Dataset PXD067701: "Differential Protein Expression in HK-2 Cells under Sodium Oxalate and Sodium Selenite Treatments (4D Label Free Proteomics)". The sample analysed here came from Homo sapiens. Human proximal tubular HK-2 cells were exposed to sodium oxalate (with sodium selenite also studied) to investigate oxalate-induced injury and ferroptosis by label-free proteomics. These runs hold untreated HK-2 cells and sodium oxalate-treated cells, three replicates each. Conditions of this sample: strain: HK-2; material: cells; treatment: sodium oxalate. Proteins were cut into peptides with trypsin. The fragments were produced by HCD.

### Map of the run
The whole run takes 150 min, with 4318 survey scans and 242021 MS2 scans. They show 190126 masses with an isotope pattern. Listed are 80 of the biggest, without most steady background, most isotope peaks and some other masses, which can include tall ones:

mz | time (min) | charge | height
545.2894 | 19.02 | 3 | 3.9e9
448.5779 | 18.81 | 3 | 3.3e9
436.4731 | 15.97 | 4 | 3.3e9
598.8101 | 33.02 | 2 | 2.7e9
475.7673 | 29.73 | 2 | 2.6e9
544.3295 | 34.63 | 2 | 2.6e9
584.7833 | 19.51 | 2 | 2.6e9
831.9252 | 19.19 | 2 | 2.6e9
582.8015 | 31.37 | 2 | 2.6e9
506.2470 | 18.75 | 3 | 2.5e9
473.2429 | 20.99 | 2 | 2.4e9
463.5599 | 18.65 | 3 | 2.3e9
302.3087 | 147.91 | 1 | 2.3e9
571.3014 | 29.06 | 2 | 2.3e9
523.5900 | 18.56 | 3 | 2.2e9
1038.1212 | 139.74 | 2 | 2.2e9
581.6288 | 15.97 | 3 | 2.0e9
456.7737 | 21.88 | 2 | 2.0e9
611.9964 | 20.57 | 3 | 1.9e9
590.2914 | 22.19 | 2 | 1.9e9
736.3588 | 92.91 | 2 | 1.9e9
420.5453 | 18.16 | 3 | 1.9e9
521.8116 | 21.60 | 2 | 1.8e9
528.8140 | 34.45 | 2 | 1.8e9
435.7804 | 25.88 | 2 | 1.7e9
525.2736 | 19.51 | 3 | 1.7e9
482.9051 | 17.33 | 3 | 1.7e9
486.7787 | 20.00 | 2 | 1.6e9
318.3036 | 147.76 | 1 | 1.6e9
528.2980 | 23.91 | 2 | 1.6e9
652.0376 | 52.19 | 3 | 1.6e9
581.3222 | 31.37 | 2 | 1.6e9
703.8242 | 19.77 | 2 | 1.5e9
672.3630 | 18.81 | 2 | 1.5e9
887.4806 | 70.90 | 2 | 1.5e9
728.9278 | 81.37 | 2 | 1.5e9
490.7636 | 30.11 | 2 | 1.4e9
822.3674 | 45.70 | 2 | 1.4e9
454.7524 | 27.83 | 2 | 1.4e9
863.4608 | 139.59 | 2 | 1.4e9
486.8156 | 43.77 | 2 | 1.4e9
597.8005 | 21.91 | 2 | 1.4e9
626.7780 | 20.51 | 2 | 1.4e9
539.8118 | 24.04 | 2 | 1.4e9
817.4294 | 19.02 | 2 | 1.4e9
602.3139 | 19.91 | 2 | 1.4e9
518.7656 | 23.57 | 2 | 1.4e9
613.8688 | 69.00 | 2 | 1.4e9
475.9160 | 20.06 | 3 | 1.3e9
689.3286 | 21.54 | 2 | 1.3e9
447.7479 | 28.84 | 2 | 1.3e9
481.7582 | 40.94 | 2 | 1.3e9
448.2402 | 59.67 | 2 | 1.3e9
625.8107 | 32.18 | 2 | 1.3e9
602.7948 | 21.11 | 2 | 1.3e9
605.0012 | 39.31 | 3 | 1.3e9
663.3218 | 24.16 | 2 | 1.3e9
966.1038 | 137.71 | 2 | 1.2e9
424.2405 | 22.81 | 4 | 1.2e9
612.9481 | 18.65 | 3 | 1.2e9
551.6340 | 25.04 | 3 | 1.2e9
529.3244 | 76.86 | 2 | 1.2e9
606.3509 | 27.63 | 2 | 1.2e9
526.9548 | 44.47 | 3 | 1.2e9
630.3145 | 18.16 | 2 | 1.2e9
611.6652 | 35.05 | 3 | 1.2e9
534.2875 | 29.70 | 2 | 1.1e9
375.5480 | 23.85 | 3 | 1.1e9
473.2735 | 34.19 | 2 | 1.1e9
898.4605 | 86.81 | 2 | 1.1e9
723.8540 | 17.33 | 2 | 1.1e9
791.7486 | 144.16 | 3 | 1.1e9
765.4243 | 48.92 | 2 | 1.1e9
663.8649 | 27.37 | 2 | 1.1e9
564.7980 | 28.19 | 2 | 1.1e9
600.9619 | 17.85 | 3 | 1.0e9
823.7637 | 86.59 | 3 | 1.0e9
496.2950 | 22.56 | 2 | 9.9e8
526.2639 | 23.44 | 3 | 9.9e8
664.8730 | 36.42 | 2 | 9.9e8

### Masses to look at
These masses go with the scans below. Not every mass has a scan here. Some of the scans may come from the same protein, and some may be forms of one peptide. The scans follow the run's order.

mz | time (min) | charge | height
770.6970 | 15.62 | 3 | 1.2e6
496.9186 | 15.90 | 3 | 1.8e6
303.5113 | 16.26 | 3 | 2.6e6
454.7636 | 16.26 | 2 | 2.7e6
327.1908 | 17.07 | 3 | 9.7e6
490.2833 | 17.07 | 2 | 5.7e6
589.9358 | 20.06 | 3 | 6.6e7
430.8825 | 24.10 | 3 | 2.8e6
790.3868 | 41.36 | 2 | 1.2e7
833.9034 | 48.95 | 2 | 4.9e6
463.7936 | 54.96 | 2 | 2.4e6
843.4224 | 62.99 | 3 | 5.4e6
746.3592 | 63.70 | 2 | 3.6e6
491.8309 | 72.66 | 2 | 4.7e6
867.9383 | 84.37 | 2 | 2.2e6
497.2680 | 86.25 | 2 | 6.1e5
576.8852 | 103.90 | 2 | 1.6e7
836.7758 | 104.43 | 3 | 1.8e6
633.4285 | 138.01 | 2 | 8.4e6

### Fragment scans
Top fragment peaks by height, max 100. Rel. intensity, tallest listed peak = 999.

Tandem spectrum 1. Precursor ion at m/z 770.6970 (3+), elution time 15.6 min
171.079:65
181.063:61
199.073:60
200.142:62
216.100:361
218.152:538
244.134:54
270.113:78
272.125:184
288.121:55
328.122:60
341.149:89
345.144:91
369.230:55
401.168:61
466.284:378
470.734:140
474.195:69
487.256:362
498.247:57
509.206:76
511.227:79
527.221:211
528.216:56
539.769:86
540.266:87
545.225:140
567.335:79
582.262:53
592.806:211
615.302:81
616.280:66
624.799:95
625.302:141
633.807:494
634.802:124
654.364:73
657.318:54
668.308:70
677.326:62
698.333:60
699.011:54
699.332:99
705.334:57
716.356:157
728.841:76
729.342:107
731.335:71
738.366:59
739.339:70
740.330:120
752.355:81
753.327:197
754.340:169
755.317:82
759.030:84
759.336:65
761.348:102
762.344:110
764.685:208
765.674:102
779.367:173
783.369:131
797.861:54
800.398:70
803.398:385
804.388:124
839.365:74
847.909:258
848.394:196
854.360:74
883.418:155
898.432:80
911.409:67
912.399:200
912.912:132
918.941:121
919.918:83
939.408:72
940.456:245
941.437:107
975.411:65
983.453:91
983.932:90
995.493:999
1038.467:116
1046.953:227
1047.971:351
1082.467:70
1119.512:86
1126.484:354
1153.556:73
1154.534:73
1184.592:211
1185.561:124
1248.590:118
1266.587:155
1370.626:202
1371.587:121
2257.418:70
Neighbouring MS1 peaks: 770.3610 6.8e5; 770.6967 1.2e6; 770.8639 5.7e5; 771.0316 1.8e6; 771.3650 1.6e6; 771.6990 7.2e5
Peak annotations:
218.152: y2
487.256: y5
244.134: y5++
615.302: y7
716.356: y8
803.398: y9
940.456: y10
470.734: y10++
1184.592: y12
728.841: y15++
779.367: y16++
847.909: y17++
883.418: y18++
918.941: y19++
983.453: y20++
1047.971: y21++
216.100: b2
345.144: b3
474.195: b4
545.225: b5
753.327: b7
854.360: b8
1126.484: b11
1370.626: b13
754.340: b14++
797.861: b15++
848.394: b16++
912.399: b18++
1046.953: b21++
1082.467: b22++
200.142: y2-H2O
698.333: y8-H2O
699.332: y8-NH3
199.073: b2-NH3
328.122: b3-NH3
527.221: b5-H2O
839.365: b16-H2O++
764.685: precursor-H2O+++
270.113: internal-PGD
272.125: internal-EAA
341.149: internal-APGD
401.168: internal-EEAA
729.342: y15++ M+1
Proposed peptides:
  SQEEAAHTSGQPFHSTGAPGDAK, 0.99
Source protein: Sickle tail protein homolog (KIAA1217, Q5T5P2)

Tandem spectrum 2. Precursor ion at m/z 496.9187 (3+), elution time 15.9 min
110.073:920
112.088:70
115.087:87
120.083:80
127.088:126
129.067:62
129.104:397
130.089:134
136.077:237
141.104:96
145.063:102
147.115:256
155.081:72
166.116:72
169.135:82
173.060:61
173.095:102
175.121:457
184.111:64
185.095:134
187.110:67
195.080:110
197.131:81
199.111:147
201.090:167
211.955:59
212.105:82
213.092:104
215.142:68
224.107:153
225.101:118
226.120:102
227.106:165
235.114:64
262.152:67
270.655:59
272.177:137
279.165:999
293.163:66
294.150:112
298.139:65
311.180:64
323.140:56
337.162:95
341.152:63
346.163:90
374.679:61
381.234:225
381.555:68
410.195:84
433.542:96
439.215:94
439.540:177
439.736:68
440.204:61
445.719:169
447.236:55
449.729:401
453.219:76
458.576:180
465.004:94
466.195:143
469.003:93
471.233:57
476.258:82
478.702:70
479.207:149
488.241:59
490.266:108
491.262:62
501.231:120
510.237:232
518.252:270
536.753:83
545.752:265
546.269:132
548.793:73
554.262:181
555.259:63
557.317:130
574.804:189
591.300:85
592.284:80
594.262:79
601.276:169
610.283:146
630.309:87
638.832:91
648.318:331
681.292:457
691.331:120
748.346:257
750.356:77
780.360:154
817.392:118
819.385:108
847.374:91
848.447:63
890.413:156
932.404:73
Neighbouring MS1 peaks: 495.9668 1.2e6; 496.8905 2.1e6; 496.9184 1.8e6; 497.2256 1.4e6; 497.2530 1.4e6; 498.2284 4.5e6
Peak annotations:
175.121: y1
166.116: y2++
557.317: y4
279.165: y4++
449.729: y7++
518.252: y8++
574.804: y9++
638.832: y10++
458.576: y11+++
213.092: b2
341.152: b3
591.300: b5
817.392: b7
932.404: b8
270.655: y4-NH3++
630.309: y10-NH3++
195.080: b2-H2O
323.140: b3-H2O
185.095: a2
110.073: immonium H
112.088: immonium R-NH3
Proposed peptides:
  DPQLHPEDPERR, 0.99
Source protein: Large ribosomal subunit protein bL28m (MRPL28, Q13084)

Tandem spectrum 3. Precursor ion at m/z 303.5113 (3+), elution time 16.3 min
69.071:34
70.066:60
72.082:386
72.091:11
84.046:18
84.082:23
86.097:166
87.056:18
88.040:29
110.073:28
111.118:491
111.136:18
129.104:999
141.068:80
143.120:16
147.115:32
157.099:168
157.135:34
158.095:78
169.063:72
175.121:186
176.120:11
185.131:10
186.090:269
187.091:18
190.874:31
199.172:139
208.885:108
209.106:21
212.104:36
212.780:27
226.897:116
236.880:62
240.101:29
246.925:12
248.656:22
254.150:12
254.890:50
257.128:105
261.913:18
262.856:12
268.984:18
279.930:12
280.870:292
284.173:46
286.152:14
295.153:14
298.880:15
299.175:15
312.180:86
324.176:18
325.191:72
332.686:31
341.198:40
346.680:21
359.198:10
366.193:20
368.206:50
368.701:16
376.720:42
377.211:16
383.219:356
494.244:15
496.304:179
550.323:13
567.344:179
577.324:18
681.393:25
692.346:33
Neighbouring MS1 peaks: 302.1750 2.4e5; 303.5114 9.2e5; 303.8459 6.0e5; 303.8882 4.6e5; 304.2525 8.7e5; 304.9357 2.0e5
Peak annotations:
175.121: y1
312.180: y2
383.219: y3
496.304: y4
248.656: y4++
567.344: y5
284.173: y5++
681.393: y6
341.198: y6++
376.720: y7++
157.099: b2
158.095: y1-NH3
295.153: y2-NH3
366.193: y3-NH3
332.686: y6-NH3++
368.206: y7-NH3++
129.104: a2
157.135: internal-AL-CO
185.131: internal-AL
186.090: internal-AN
209.106: internal-AH
257.128: internal-ANA
299.175: internal-NAL
72.082: immonium V
86.097: immonium L/I
87.056: immonium N
110.073: immonium H
187.091: internal-AN M+1
Proposed peptides:
  GVANALAHR, 0.99
Source protein: Hemoglobin subunit beta (HBB, P02070, Bos taurus) (or a close relative), a common contaminant

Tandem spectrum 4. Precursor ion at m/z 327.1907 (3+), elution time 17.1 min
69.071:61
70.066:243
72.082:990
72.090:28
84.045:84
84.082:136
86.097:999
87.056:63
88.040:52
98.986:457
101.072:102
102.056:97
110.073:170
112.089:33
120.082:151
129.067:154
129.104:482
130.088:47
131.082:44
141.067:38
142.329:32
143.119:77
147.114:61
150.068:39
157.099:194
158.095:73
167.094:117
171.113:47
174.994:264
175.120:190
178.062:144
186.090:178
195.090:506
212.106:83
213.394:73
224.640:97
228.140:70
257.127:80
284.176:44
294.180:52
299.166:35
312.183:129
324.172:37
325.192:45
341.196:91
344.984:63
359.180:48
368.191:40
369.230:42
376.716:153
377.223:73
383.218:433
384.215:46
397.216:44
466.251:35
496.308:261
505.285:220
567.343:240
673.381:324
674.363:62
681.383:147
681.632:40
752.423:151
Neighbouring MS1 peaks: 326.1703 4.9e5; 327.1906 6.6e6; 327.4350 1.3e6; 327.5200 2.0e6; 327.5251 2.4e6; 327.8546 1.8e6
Relative to scan 3, this peptide measures about 71.04 Da heavier. The peaks in common include that scan's y2, y3, y4, y5, y5++, y6, y6++ and y7++. Shifted by that mass: that scan's b2 to 228.140 (b3 here).
Peak annotations:
175.120: y1
312.183: y2
383.218: y3
496.308: y4
567.343: y5
284.176: y5++
681.383: y6
341.196: y6++
752.423: y7
376.716: y7++
129.067: b2
228.140: b3
158.095: y1-NH3
466.251: b6-H2O
101.072: a2
129.104: internal-GV-CO
143.119: internal-VA-CO
157.099: internal-GV
171.113: internal-VA
186.090: internal-AN
257.127: internal-ANA
72.082: immonium V
86.097: immonium L/I
87.056: immonium N
110.073: immonium H
112.089: immonium R-NH3
Proposed peptides:
  AGVANALAHR, 0.99
Source protein: Hemoglobin subunit beta (HBB, P02070, Bos taurus) (or a close relative), a common contaminant

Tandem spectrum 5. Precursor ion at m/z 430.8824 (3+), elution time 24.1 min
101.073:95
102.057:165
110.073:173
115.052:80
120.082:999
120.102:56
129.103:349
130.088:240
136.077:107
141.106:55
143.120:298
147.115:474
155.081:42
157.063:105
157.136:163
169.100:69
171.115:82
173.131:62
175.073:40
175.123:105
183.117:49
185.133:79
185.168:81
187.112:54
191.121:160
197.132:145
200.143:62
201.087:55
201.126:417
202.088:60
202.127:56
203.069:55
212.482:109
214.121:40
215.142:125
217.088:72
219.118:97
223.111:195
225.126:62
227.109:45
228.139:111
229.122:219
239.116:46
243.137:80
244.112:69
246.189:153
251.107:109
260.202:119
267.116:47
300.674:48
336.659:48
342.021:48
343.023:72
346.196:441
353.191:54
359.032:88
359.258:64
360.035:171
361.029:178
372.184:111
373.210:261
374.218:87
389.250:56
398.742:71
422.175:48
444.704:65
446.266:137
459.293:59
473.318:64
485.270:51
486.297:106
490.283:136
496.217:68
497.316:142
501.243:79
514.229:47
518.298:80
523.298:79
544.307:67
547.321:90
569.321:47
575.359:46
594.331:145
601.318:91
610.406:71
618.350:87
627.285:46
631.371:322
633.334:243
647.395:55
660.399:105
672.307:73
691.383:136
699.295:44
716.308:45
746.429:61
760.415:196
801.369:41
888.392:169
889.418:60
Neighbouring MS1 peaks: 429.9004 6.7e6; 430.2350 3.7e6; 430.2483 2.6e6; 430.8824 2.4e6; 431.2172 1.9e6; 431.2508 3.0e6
Peak annotations:
147.115: y1
422.175: y3
672.307: y5
336.659: y5++
801.369: y6
888.392: y7
444.704: y7++
501.243: y8++
219.118: b2
129.103: y1-H2O
130.088: y1-NH3
191.121: a2
102.057: immonium E
110.073: immonium H
120.082: immonium F
Proposed peptides:
  FAALSELHC(+57.02)DK, 0.80
Source protein: Hemoglobin subunit beta (HBB, P02070, Bos taurus) (or a close relative), a common contaminant, if the peptide is right

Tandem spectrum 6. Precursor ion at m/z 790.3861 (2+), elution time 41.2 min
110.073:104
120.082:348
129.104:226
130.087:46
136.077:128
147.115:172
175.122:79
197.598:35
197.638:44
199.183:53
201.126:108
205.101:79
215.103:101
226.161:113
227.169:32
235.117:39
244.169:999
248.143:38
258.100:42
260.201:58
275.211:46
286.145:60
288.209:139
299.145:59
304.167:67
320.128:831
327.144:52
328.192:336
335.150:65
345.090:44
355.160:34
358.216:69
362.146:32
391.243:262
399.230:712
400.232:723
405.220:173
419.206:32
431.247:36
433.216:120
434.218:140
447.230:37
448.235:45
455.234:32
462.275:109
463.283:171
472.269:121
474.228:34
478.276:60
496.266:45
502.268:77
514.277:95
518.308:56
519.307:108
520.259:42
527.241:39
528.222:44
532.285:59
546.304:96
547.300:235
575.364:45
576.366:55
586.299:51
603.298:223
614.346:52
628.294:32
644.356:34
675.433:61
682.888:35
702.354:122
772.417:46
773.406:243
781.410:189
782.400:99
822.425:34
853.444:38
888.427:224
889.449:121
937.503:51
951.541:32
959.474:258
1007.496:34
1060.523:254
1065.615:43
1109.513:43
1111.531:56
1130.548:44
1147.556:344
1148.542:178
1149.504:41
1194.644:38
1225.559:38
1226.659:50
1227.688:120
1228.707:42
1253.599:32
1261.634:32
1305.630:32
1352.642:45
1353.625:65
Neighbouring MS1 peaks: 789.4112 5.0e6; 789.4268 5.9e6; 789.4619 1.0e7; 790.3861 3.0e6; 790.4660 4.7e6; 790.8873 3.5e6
Peak annotations:
147.115: y1
244.169: y2
358.216: y3
603.298: y5
773.406: y7
888.427: y8
959.474: y9
1060.523: y10
1147.556: y11
205.101: b2
320.128: b3
433.216: b4
129.104: y1-H2O
130.087: y1-NH3
455.234: y4-NH3
1130.548: y11-NH3
405.220: a4
286.145: internal-GDL
120.082: immonium F
Proposed peptides:
  FGDLSTADAVMNNPK, 0.99
Source protein: Hemoglobin subunit beta (HBB, P02070, Bos taurus) (or a close relative), a common contaminant

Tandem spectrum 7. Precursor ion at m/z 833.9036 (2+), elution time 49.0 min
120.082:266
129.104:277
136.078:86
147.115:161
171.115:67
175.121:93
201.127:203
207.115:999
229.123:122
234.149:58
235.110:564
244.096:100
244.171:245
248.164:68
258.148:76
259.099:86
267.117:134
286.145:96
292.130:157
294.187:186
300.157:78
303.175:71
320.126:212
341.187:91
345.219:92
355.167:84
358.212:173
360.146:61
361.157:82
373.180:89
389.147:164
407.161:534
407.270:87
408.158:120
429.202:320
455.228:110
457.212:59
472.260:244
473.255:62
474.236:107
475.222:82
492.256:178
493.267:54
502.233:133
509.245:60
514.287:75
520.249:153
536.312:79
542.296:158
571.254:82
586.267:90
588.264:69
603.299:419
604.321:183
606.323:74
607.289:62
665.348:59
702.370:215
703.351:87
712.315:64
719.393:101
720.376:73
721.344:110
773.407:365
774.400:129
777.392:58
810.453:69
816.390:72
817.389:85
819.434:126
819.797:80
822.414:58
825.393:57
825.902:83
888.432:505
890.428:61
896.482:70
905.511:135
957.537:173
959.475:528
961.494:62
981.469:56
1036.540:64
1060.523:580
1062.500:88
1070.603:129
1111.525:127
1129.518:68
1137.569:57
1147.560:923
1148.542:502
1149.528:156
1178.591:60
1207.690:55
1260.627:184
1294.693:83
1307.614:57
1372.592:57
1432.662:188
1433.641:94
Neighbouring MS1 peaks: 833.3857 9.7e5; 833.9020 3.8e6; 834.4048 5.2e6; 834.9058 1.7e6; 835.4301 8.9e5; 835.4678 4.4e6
Compared with scan 6, the neutral mass is about 87.03 Da heavier. Shared peaks include scan 6's y2, y3, y5, y7, y8, y9, y10 and y11. Shifted by that mass: that scan's b2 to 292.130 (b3 here), b3 to 407.161 (b4 here), b4 to 520.249 (b5 here).
Peak annotations:
147.115: y1
244.171: y2
358.212: y3
472.260: y4
603.299: y5
702.370: y6
773.407: y7
888.432: y8
959.475: y9
1060.523: y10
1147.560: y11
1260.627: y12
235.110: b2
292.130: b3
407.161: b4
520.249: b5
607.289: b6
129.104: y1-H2O
341.187: y3-NH3
455.228: y4-NH3
586.267: y5-NH3
389.147: b4-H2O
502.233: b5-H2O
207.115: a2
825.393: precursor-NH3++
171.115: internal-AV
201.127: internal-LS
229.123: internal-DL
286.145: internal-GDL
320.126: internal-FGD
120.082: immonium F
Proposed peptides:
  SFGDLSTADAVMNNPK, 0.99
Source protein: Hemoglobin subunit beta (HBB, P02070, Bos taurus) (or a close relative), a common contaminant

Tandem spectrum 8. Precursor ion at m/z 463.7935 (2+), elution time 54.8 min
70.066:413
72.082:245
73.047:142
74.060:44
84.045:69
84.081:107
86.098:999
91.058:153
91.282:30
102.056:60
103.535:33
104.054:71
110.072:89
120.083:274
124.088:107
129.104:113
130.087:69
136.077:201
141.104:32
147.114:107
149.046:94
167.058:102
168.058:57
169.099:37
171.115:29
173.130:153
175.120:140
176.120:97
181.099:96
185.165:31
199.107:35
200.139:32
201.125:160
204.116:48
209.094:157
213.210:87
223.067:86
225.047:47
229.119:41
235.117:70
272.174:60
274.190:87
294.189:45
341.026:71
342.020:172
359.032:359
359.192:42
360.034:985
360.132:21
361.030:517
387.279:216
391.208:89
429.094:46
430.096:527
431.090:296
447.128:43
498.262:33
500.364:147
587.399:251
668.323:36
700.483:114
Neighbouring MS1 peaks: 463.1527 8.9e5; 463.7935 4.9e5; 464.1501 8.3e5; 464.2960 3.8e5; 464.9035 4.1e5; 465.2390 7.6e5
Peak annotations:
175.120: y1
274.190: y2
387.279: y3
500.364: y4
587.399: y5
700.483: y6
209.094: b2-H2O
102.056: a1
70.066: immonium P
72.082: immonium V
84.045: immonium E-H2O
86.098: immonium L/I
Proposed peptides:
  EPLSILVR, 0.99
Source protein: Ubiquitin-like protein ISG15 (ISG15, P05161)

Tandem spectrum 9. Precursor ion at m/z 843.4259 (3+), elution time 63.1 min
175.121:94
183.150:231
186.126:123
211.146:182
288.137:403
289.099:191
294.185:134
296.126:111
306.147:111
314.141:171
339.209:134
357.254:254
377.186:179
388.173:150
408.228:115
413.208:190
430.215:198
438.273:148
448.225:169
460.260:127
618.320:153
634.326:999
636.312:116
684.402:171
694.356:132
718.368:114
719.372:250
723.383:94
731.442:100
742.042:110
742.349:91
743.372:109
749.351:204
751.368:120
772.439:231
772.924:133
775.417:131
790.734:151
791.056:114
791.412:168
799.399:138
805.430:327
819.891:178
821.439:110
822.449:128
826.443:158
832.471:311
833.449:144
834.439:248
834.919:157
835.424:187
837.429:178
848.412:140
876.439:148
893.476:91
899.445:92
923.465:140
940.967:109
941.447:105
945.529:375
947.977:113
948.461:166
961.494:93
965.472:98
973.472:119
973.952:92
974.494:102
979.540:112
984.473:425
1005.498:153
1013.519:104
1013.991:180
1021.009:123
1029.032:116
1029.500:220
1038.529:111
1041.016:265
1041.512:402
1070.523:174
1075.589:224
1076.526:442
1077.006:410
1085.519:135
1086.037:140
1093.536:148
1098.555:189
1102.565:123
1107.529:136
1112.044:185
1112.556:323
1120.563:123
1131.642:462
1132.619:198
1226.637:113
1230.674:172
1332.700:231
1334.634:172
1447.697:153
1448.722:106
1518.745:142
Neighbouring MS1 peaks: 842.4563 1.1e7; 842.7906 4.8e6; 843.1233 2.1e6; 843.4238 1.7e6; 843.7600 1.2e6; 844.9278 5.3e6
Peak annotations:
294.185: y2
408.228: y3
634.326: y5
749.351: y6
848.412: y7
1098.555: y9
1226.637: y10
751.368: y12++
819.891: y13++
876.439: y14++
940.967: y15++
984.473: y16++
1041.016: y17++
1076.526: y18++
1112.044: y19++
790.734: y20+++
306.147: b3
377.186: b4
448.225: b5
947.977: b17++
742.349: y12-H2O++
288.137: b3-H2O
430.215: b5-H2O
837.429: precursor-H2O+++
1041.512: y17++ M+1
Proposed peptides:
  GTFAALSELHC(+57.02)DKLHVDPENFK, 0.99
Source protein: Hemoglobin subunit beta (HBB, P02070, Bos taurus) (or a close relative), a common contaminant

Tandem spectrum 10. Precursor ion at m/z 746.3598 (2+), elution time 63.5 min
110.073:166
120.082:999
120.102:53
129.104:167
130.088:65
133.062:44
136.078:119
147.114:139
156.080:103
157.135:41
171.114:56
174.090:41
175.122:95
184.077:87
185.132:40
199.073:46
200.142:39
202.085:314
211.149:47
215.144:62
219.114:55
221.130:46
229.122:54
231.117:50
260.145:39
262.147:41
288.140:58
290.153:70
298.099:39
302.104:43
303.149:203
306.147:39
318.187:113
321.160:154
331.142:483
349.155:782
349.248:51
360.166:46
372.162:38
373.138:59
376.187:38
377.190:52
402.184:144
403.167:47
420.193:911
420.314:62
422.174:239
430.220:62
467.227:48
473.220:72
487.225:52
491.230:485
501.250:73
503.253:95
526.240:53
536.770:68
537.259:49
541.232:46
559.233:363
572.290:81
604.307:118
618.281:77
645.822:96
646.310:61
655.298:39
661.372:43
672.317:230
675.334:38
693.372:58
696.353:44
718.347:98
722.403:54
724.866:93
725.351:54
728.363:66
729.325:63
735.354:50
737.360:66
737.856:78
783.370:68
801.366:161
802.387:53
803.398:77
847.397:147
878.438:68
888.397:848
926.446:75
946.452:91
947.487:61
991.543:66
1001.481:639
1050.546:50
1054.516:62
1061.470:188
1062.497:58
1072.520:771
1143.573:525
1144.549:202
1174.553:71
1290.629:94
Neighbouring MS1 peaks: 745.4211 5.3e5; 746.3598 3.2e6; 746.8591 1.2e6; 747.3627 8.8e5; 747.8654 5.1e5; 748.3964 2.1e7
Peak annotations:
147.114: y1
422.174: y3
559.233: y4
672.317: y5
801.366: y6
888.397: y7
1001.481: y8
501.250: y8++
1072.520: y9
1290.629: y11
645.822: y11++
202.085: b2
349.155: b3
420.193: b4
491.230: b5
129.104: y1-H2O
130.088: y1-NH3
655.298: y5-NH3
1054.516: y9-H2O
184.077: b2-H2O
331.142: b3-H2O
402.184: b4-H2O
473.220: b5-H2O
802.387: b8-H2O
174.090: a2
321.160: a3
157.135: internal-AL-CO
185.132: internal-AL
219.114: internal-FA
290.153: internal-FAA
298.099: internal-HC(+57.02)
467.227: internal-SELH
110.073: immonium H
120.082: immonium F
Proposed peptides:
  (+43.01)-GTFAALSELHC(+57.02)DK, 0.80
Source protein: Hemoglobin subunit beta (HBB, P02070, Bos taurus) (or a close relative), a common contaminant, if the peptide is right

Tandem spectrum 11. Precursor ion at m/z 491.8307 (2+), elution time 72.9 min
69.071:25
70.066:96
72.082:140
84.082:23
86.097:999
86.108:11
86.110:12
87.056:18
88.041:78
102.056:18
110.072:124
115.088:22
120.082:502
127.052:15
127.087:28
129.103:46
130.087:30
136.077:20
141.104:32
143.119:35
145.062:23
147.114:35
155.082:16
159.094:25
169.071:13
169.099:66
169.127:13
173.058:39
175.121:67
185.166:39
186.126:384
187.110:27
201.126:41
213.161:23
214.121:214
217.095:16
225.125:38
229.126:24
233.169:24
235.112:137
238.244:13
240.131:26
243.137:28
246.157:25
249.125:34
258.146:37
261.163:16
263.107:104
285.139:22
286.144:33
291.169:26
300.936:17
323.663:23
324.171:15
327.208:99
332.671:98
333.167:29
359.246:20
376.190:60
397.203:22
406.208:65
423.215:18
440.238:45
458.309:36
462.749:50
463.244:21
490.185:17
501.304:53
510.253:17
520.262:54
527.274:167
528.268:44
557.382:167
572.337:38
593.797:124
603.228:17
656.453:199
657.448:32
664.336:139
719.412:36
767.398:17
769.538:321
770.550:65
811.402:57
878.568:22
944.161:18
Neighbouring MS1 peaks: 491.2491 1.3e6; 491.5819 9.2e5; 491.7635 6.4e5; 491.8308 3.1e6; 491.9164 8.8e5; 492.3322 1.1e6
Peak annotations:
175.121: y1
246.157: y2
359.246: y3
458.309: y4
557.382: y5
656.453: y6
769.538: y7
214.121: b2
327.208: b3
229.126: y2-NH3
87.056: a1
186.126: a2
185.166: internal-VL-CO
213.161: internal-VL
72.082: immonium V
86.097: immonium L/I
Proposed peptides:
  NVLVVVLAR, 0.99
Source protein: Hemoglobin subunit beta (HBB, P02070, Bos taurus) (or a close relative), a common contaminant

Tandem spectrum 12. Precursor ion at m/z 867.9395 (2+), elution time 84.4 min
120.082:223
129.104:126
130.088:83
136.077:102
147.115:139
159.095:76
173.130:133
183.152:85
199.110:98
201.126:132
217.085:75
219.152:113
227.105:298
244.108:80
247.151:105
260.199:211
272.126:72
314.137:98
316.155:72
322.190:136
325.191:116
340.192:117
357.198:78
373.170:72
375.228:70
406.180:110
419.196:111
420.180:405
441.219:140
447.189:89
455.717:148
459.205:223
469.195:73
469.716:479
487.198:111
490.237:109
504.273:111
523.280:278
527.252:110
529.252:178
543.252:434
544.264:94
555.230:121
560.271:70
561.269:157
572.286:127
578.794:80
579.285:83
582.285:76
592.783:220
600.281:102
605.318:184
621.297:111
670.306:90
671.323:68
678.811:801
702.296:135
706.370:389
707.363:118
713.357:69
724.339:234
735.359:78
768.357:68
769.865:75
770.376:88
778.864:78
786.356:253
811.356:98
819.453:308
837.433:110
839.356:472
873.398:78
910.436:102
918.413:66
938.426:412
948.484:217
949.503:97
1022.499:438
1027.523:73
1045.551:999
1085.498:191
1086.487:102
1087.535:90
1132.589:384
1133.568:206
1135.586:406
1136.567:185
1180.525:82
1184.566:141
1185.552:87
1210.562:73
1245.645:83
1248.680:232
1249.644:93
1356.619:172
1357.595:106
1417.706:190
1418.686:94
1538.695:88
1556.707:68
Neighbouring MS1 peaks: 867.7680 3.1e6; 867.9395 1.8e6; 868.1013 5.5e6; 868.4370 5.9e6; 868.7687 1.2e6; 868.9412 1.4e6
Peak annotations:
147.115: y1
490.237: y4
561.269: y5
724.339: y6
837.433: y7
1022.499: y9
1135.586: y10
1248.680: y11
487.198: b5
600.281: b6
713.357: b7
770.376: b8
1245.645: b12
129.104: y1-H2O
130.088: y1-NH3
543.252: y5-H2O
1417.706: y12-NH3
469.195: b5-H2O
459.205: a5
572.286: a6
136.077: immonium Y
159.095: immonium W
Proposed peptides:
  GGEGWILGQIYANNDK, 0.99
Source protein: Large ribosomal subunit protein bL28m (MRPL28, Q13084)

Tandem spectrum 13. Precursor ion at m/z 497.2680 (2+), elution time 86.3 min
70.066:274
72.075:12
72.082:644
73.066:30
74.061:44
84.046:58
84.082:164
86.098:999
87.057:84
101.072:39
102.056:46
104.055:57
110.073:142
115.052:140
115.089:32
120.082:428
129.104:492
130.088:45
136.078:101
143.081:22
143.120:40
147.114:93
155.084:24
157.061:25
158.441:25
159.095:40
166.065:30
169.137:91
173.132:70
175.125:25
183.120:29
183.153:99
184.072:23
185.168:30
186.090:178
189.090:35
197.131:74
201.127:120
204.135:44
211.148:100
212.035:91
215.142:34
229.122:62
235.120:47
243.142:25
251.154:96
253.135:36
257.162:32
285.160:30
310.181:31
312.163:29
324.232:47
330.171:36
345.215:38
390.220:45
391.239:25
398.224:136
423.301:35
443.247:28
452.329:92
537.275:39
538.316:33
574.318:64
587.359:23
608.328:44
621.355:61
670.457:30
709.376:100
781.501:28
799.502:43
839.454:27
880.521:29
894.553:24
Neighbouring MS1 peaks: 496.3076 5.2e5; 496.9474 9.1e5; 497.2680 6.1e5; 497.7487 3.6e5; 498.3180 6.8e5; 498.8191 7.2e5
Peak annotations:
147.114: y1
204.135: y2
390.220: y3
608.328: y5
709.376: y6
115.052: b1
186.090: b2
285.160: b3
129.104: y1-H2O
130.088: y1-NH3
87.057: a1
257.162: a3
72.082: immonium V
74.061: immonium T
84.082: immonium K-NH3
120.082: immonium F
159.095: immonium W
Proposed peptides:
  (+43.01)-AAVTAFWGK, 0.70
Source protein: Hemoglobin subunit beta (HBB, P02070, Bos taurus) (or a close relative), a common contaminant, if the peptide is right

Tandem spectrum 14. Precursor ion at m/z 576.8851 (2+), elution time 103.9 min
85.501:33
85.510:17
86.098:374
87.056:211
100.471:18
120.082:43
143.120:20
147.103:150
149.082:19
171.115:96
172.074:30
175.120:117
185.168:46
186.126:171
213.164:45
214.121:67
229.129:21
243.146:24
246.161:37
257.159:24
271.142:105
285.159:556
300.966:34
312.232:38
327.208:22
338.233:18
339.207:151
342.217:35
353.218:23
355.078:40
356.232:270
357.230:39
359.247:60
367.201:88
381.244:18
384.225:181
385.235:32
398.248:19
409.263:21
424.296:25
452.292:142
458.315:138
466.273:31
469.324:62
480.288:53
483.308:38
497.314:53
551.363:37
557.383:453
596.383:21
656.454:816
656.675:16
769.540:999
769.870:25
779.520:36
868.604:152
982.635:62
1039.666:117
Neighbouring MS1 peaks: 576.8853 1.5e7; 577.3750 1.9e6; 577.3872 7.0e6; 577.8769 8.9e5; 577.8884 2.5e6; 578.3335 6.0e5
Compared with scan 11, this peptide measures about 170.11 Da heavier. Recurring here: that scan's y1, y2, y3, y4, y5, y6 and y7. Shifted by that mass: scan 11's b2 to 384.225 (b4 here), b3 to 497.314 (b5 here).
Peak annotations:
175.120: y1
246.161: y2
359.247: y3
458.315: y4
557.383: y5
656.454: y6
769.540: y7
868.604: y8
1039.666: y10
171.115: b2
285.159: b3
384.225: b4
497.314: b5
596.383: b6
229.129: y2-NH3
342.217: y3-NH3
367.201: b4-NH3
480.288: b5-NH3
143.120: a2
356.232: a4
172.074: internal-GN
185.168: internal-VL-CO
186.126: internal-NV-CO
213.164: internal-VL
214.121: internal-NV
271.142: internal-GNV
312.232: internal-VLV
327.208: internal-NVL
86.098: immonium L/I
87.056: immonium N
Proposed peptides:
  LGNVLVVVLAR, 0.99
Source protein: Hemoglobin subunit beta (HBB, P02070, Bos taurus) (or a close relative), a common contaminant

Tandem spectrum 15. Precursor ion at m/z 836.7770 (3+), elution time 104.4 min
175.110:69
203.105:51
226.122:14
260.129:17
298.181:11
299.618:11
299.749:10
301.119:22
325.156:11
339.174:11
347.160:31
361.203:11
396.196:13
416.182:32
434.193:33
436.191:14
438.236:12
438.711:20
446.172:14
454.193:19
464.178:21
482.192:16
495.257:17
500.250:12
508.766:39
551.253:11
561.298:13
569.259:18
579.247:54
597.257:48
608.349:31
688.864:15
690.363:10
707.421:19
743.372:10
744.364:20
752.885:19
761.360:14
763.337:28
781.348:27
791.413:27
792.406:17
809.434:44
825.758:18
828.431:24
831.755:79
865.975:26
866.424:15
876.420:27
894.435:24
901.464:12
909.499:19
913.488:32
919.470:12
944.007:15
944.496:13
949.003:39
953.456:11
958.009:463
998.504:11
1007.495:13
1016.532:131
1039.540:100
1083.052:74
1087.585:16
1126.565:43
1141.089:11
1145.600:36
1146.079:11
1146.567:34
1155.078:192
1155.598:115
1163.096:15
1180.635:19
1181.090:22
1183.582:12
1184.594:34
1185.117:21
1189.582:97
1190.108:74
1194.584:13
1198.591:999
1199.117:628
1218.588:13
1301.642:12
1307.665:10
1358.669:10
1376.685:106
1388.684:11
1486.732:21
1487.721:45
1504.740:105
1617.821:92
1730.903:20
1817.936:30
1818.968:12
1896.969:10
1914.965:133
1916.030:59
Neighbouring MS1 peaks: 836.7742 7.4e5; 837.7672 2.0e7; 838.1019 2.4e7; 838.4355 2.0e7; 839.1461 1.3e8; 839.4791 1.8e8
Peak annotations: nothing assigned
Proposed peptides: unidentified

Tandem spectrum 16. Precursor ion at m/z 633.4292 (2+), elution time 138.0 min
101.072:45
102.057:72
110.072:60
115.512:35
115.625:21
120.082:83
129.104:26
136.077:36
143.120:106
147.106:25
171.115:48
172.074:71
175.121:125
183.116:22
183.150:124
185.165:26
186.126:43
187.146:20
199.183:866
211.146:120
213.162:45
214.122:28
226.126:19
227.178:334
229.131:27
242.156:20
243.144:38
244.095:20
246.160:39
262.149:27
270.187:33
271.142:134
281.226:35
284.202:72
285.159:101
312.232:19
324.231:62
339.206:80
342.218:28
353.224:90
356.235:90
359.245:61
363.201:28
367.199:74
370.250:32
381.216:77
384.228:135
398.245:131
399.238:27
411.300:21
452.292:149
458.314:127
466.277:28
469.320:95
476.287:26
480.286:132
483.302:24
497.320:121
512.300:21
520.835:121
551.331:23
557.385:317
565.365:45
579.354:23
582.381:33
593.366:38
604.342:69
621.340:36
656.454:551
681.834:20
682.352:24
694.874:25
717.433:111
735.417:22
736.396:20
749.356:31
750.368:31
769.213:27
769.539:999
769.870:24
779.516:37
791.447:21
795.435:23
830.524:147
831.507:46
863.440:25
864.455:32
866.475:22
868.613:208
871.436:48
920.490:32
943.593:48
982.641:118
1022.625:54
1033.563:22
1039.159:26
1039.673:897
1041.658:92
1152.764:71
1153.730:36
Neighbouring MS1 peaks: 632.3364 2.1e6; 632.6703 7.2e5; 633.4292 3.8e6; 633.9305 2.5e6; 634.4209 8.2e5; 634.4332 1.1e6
Against scan 14, this peptide measures about 113.09 Da heavier. Recurring here: that scan's y2, y3, y4, y5, y6, y7, y8 and y10. Shifted by that mass: that scan's b2 to 284.202 (b3 here), b3 to 398.245 (b4 here), b4 to 497.320 (b5 here).
Peak annotations:
175.121: y1
246.160: y2
359.245: y3
458.314: y4
557.385: y5
656.454: y6
769.539: y7
868.613: y8
1039.673: y10
1152.764: y11
227.178: b2
284.202: b3
398.245: b4
497.320: b5
229.131: y2-NH3
342.218: y3-NH3
381.216: b4-NH3
480.286: b5-NH3
199.183: a2
370.250: a4
469.320: a5
143.120: internal-LG-CO
171.115: internal-LG
172.074: internal-GN
185.165: internal-VL-CO
186.126: internal-NV-CO
213.162: internal-VL
214.122: internal-NV
271.142: internal-GNV
285.159: internal-LGN
312.232: internal-VLV
384.228: internal-LGNV
411.300: internal-VLVV
Proposed peptides:
  LLGNVLVVVLAR, 0.99
Source protein: Hemoglobin subunit beta (HBB, P02070, Bos taurus) (or a close relative), a common contaminant

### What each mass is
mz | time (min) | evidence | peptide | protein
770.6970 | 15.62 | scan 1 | SQEEAAHTSGQPFHSTGAPGDAK | KIAA1217
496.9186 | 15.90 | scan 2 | DPQLHPEDPERR | MRPL28
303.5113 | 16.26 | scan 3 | GVANALAHR | HBB of Bos taurus (or a close relative), a contaminant
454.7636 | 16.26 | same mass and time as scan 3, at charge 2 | GVANALAHR | HBB of Bos taurus (or a close relative), a contaminant
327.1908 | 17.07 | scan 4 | AGVANALAHR | HBB of Bos taurus (or a close relative), a contaminant
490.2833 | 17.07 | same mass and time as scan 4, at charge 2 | AGVANALAHR | HBB of Bos taurus (or a close relative), a contaminant
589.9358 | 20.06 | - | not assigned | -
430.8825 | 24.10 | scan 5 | FAALSELHC(+57.02)DK (uncertain) | HBB of Bos taurus (or a close relative), a contaminant, if the peptide is right
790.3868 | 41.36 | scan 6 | FGDLSTADAVMNNPK | HBB of Bos taurus (or a close relative), a contaminant
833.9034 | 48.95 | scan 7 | SFGDLSTADAVMNNPK | HBB of Bos taurus (or a close relative), a contaminant
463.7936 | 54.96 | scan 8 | EPLSILVR | ISG15
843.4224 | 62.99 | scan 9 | GTFAALSELHC(+57.02)DKLHVDPENFK | HBB of Bos taurus (or a close relative), a contaminant
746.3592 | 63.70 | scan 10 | (+43.01)-GTFAALSELHC(+57.02)DK (uncertain) | HBB of Bos taurus (or a close relative), a contaminant, if the peptide is right
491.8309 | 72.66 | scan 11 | NVLVVVLAR | HBB of Bos taurus (or a close relative), a contaminant
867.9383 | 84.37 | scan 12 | GGEGWILGQIYANNDK | MRPL28
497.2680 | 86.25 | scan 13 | (+43.01)-AAVTAFWGK (uncertain) | HBB of Bos taurus (or a close relative), a contaminant, if the peptide is right
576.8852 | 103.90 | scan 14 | LGNVLVVVLAR | HBB of Bos taurus (or a close relative), a contaminant
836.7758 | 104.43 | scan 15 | not assigned | -
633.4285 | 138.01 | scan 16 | LLGNVLVVVLAR | HBB of Bos taurus (or a close relative), a contaminant

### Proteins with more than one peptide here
- Scans 2 and 12: 2 peptides of Large ribosomal subunit protein bL28m (MRPL28, Q13084). These scans cover residues 81-96 and 173-184 of its 256 residues.
- Scans 3, 4, 6, 7, 9, 11, 14 and 16: 8 peptides of Hemoglobin subunit beta (HBB, P02070, Bos taurus), a common contaminant. These scans cover residues 43-58, 82-115 and 134-143 of its 145 residues. Scans 5, 10 and 13 may belong here too.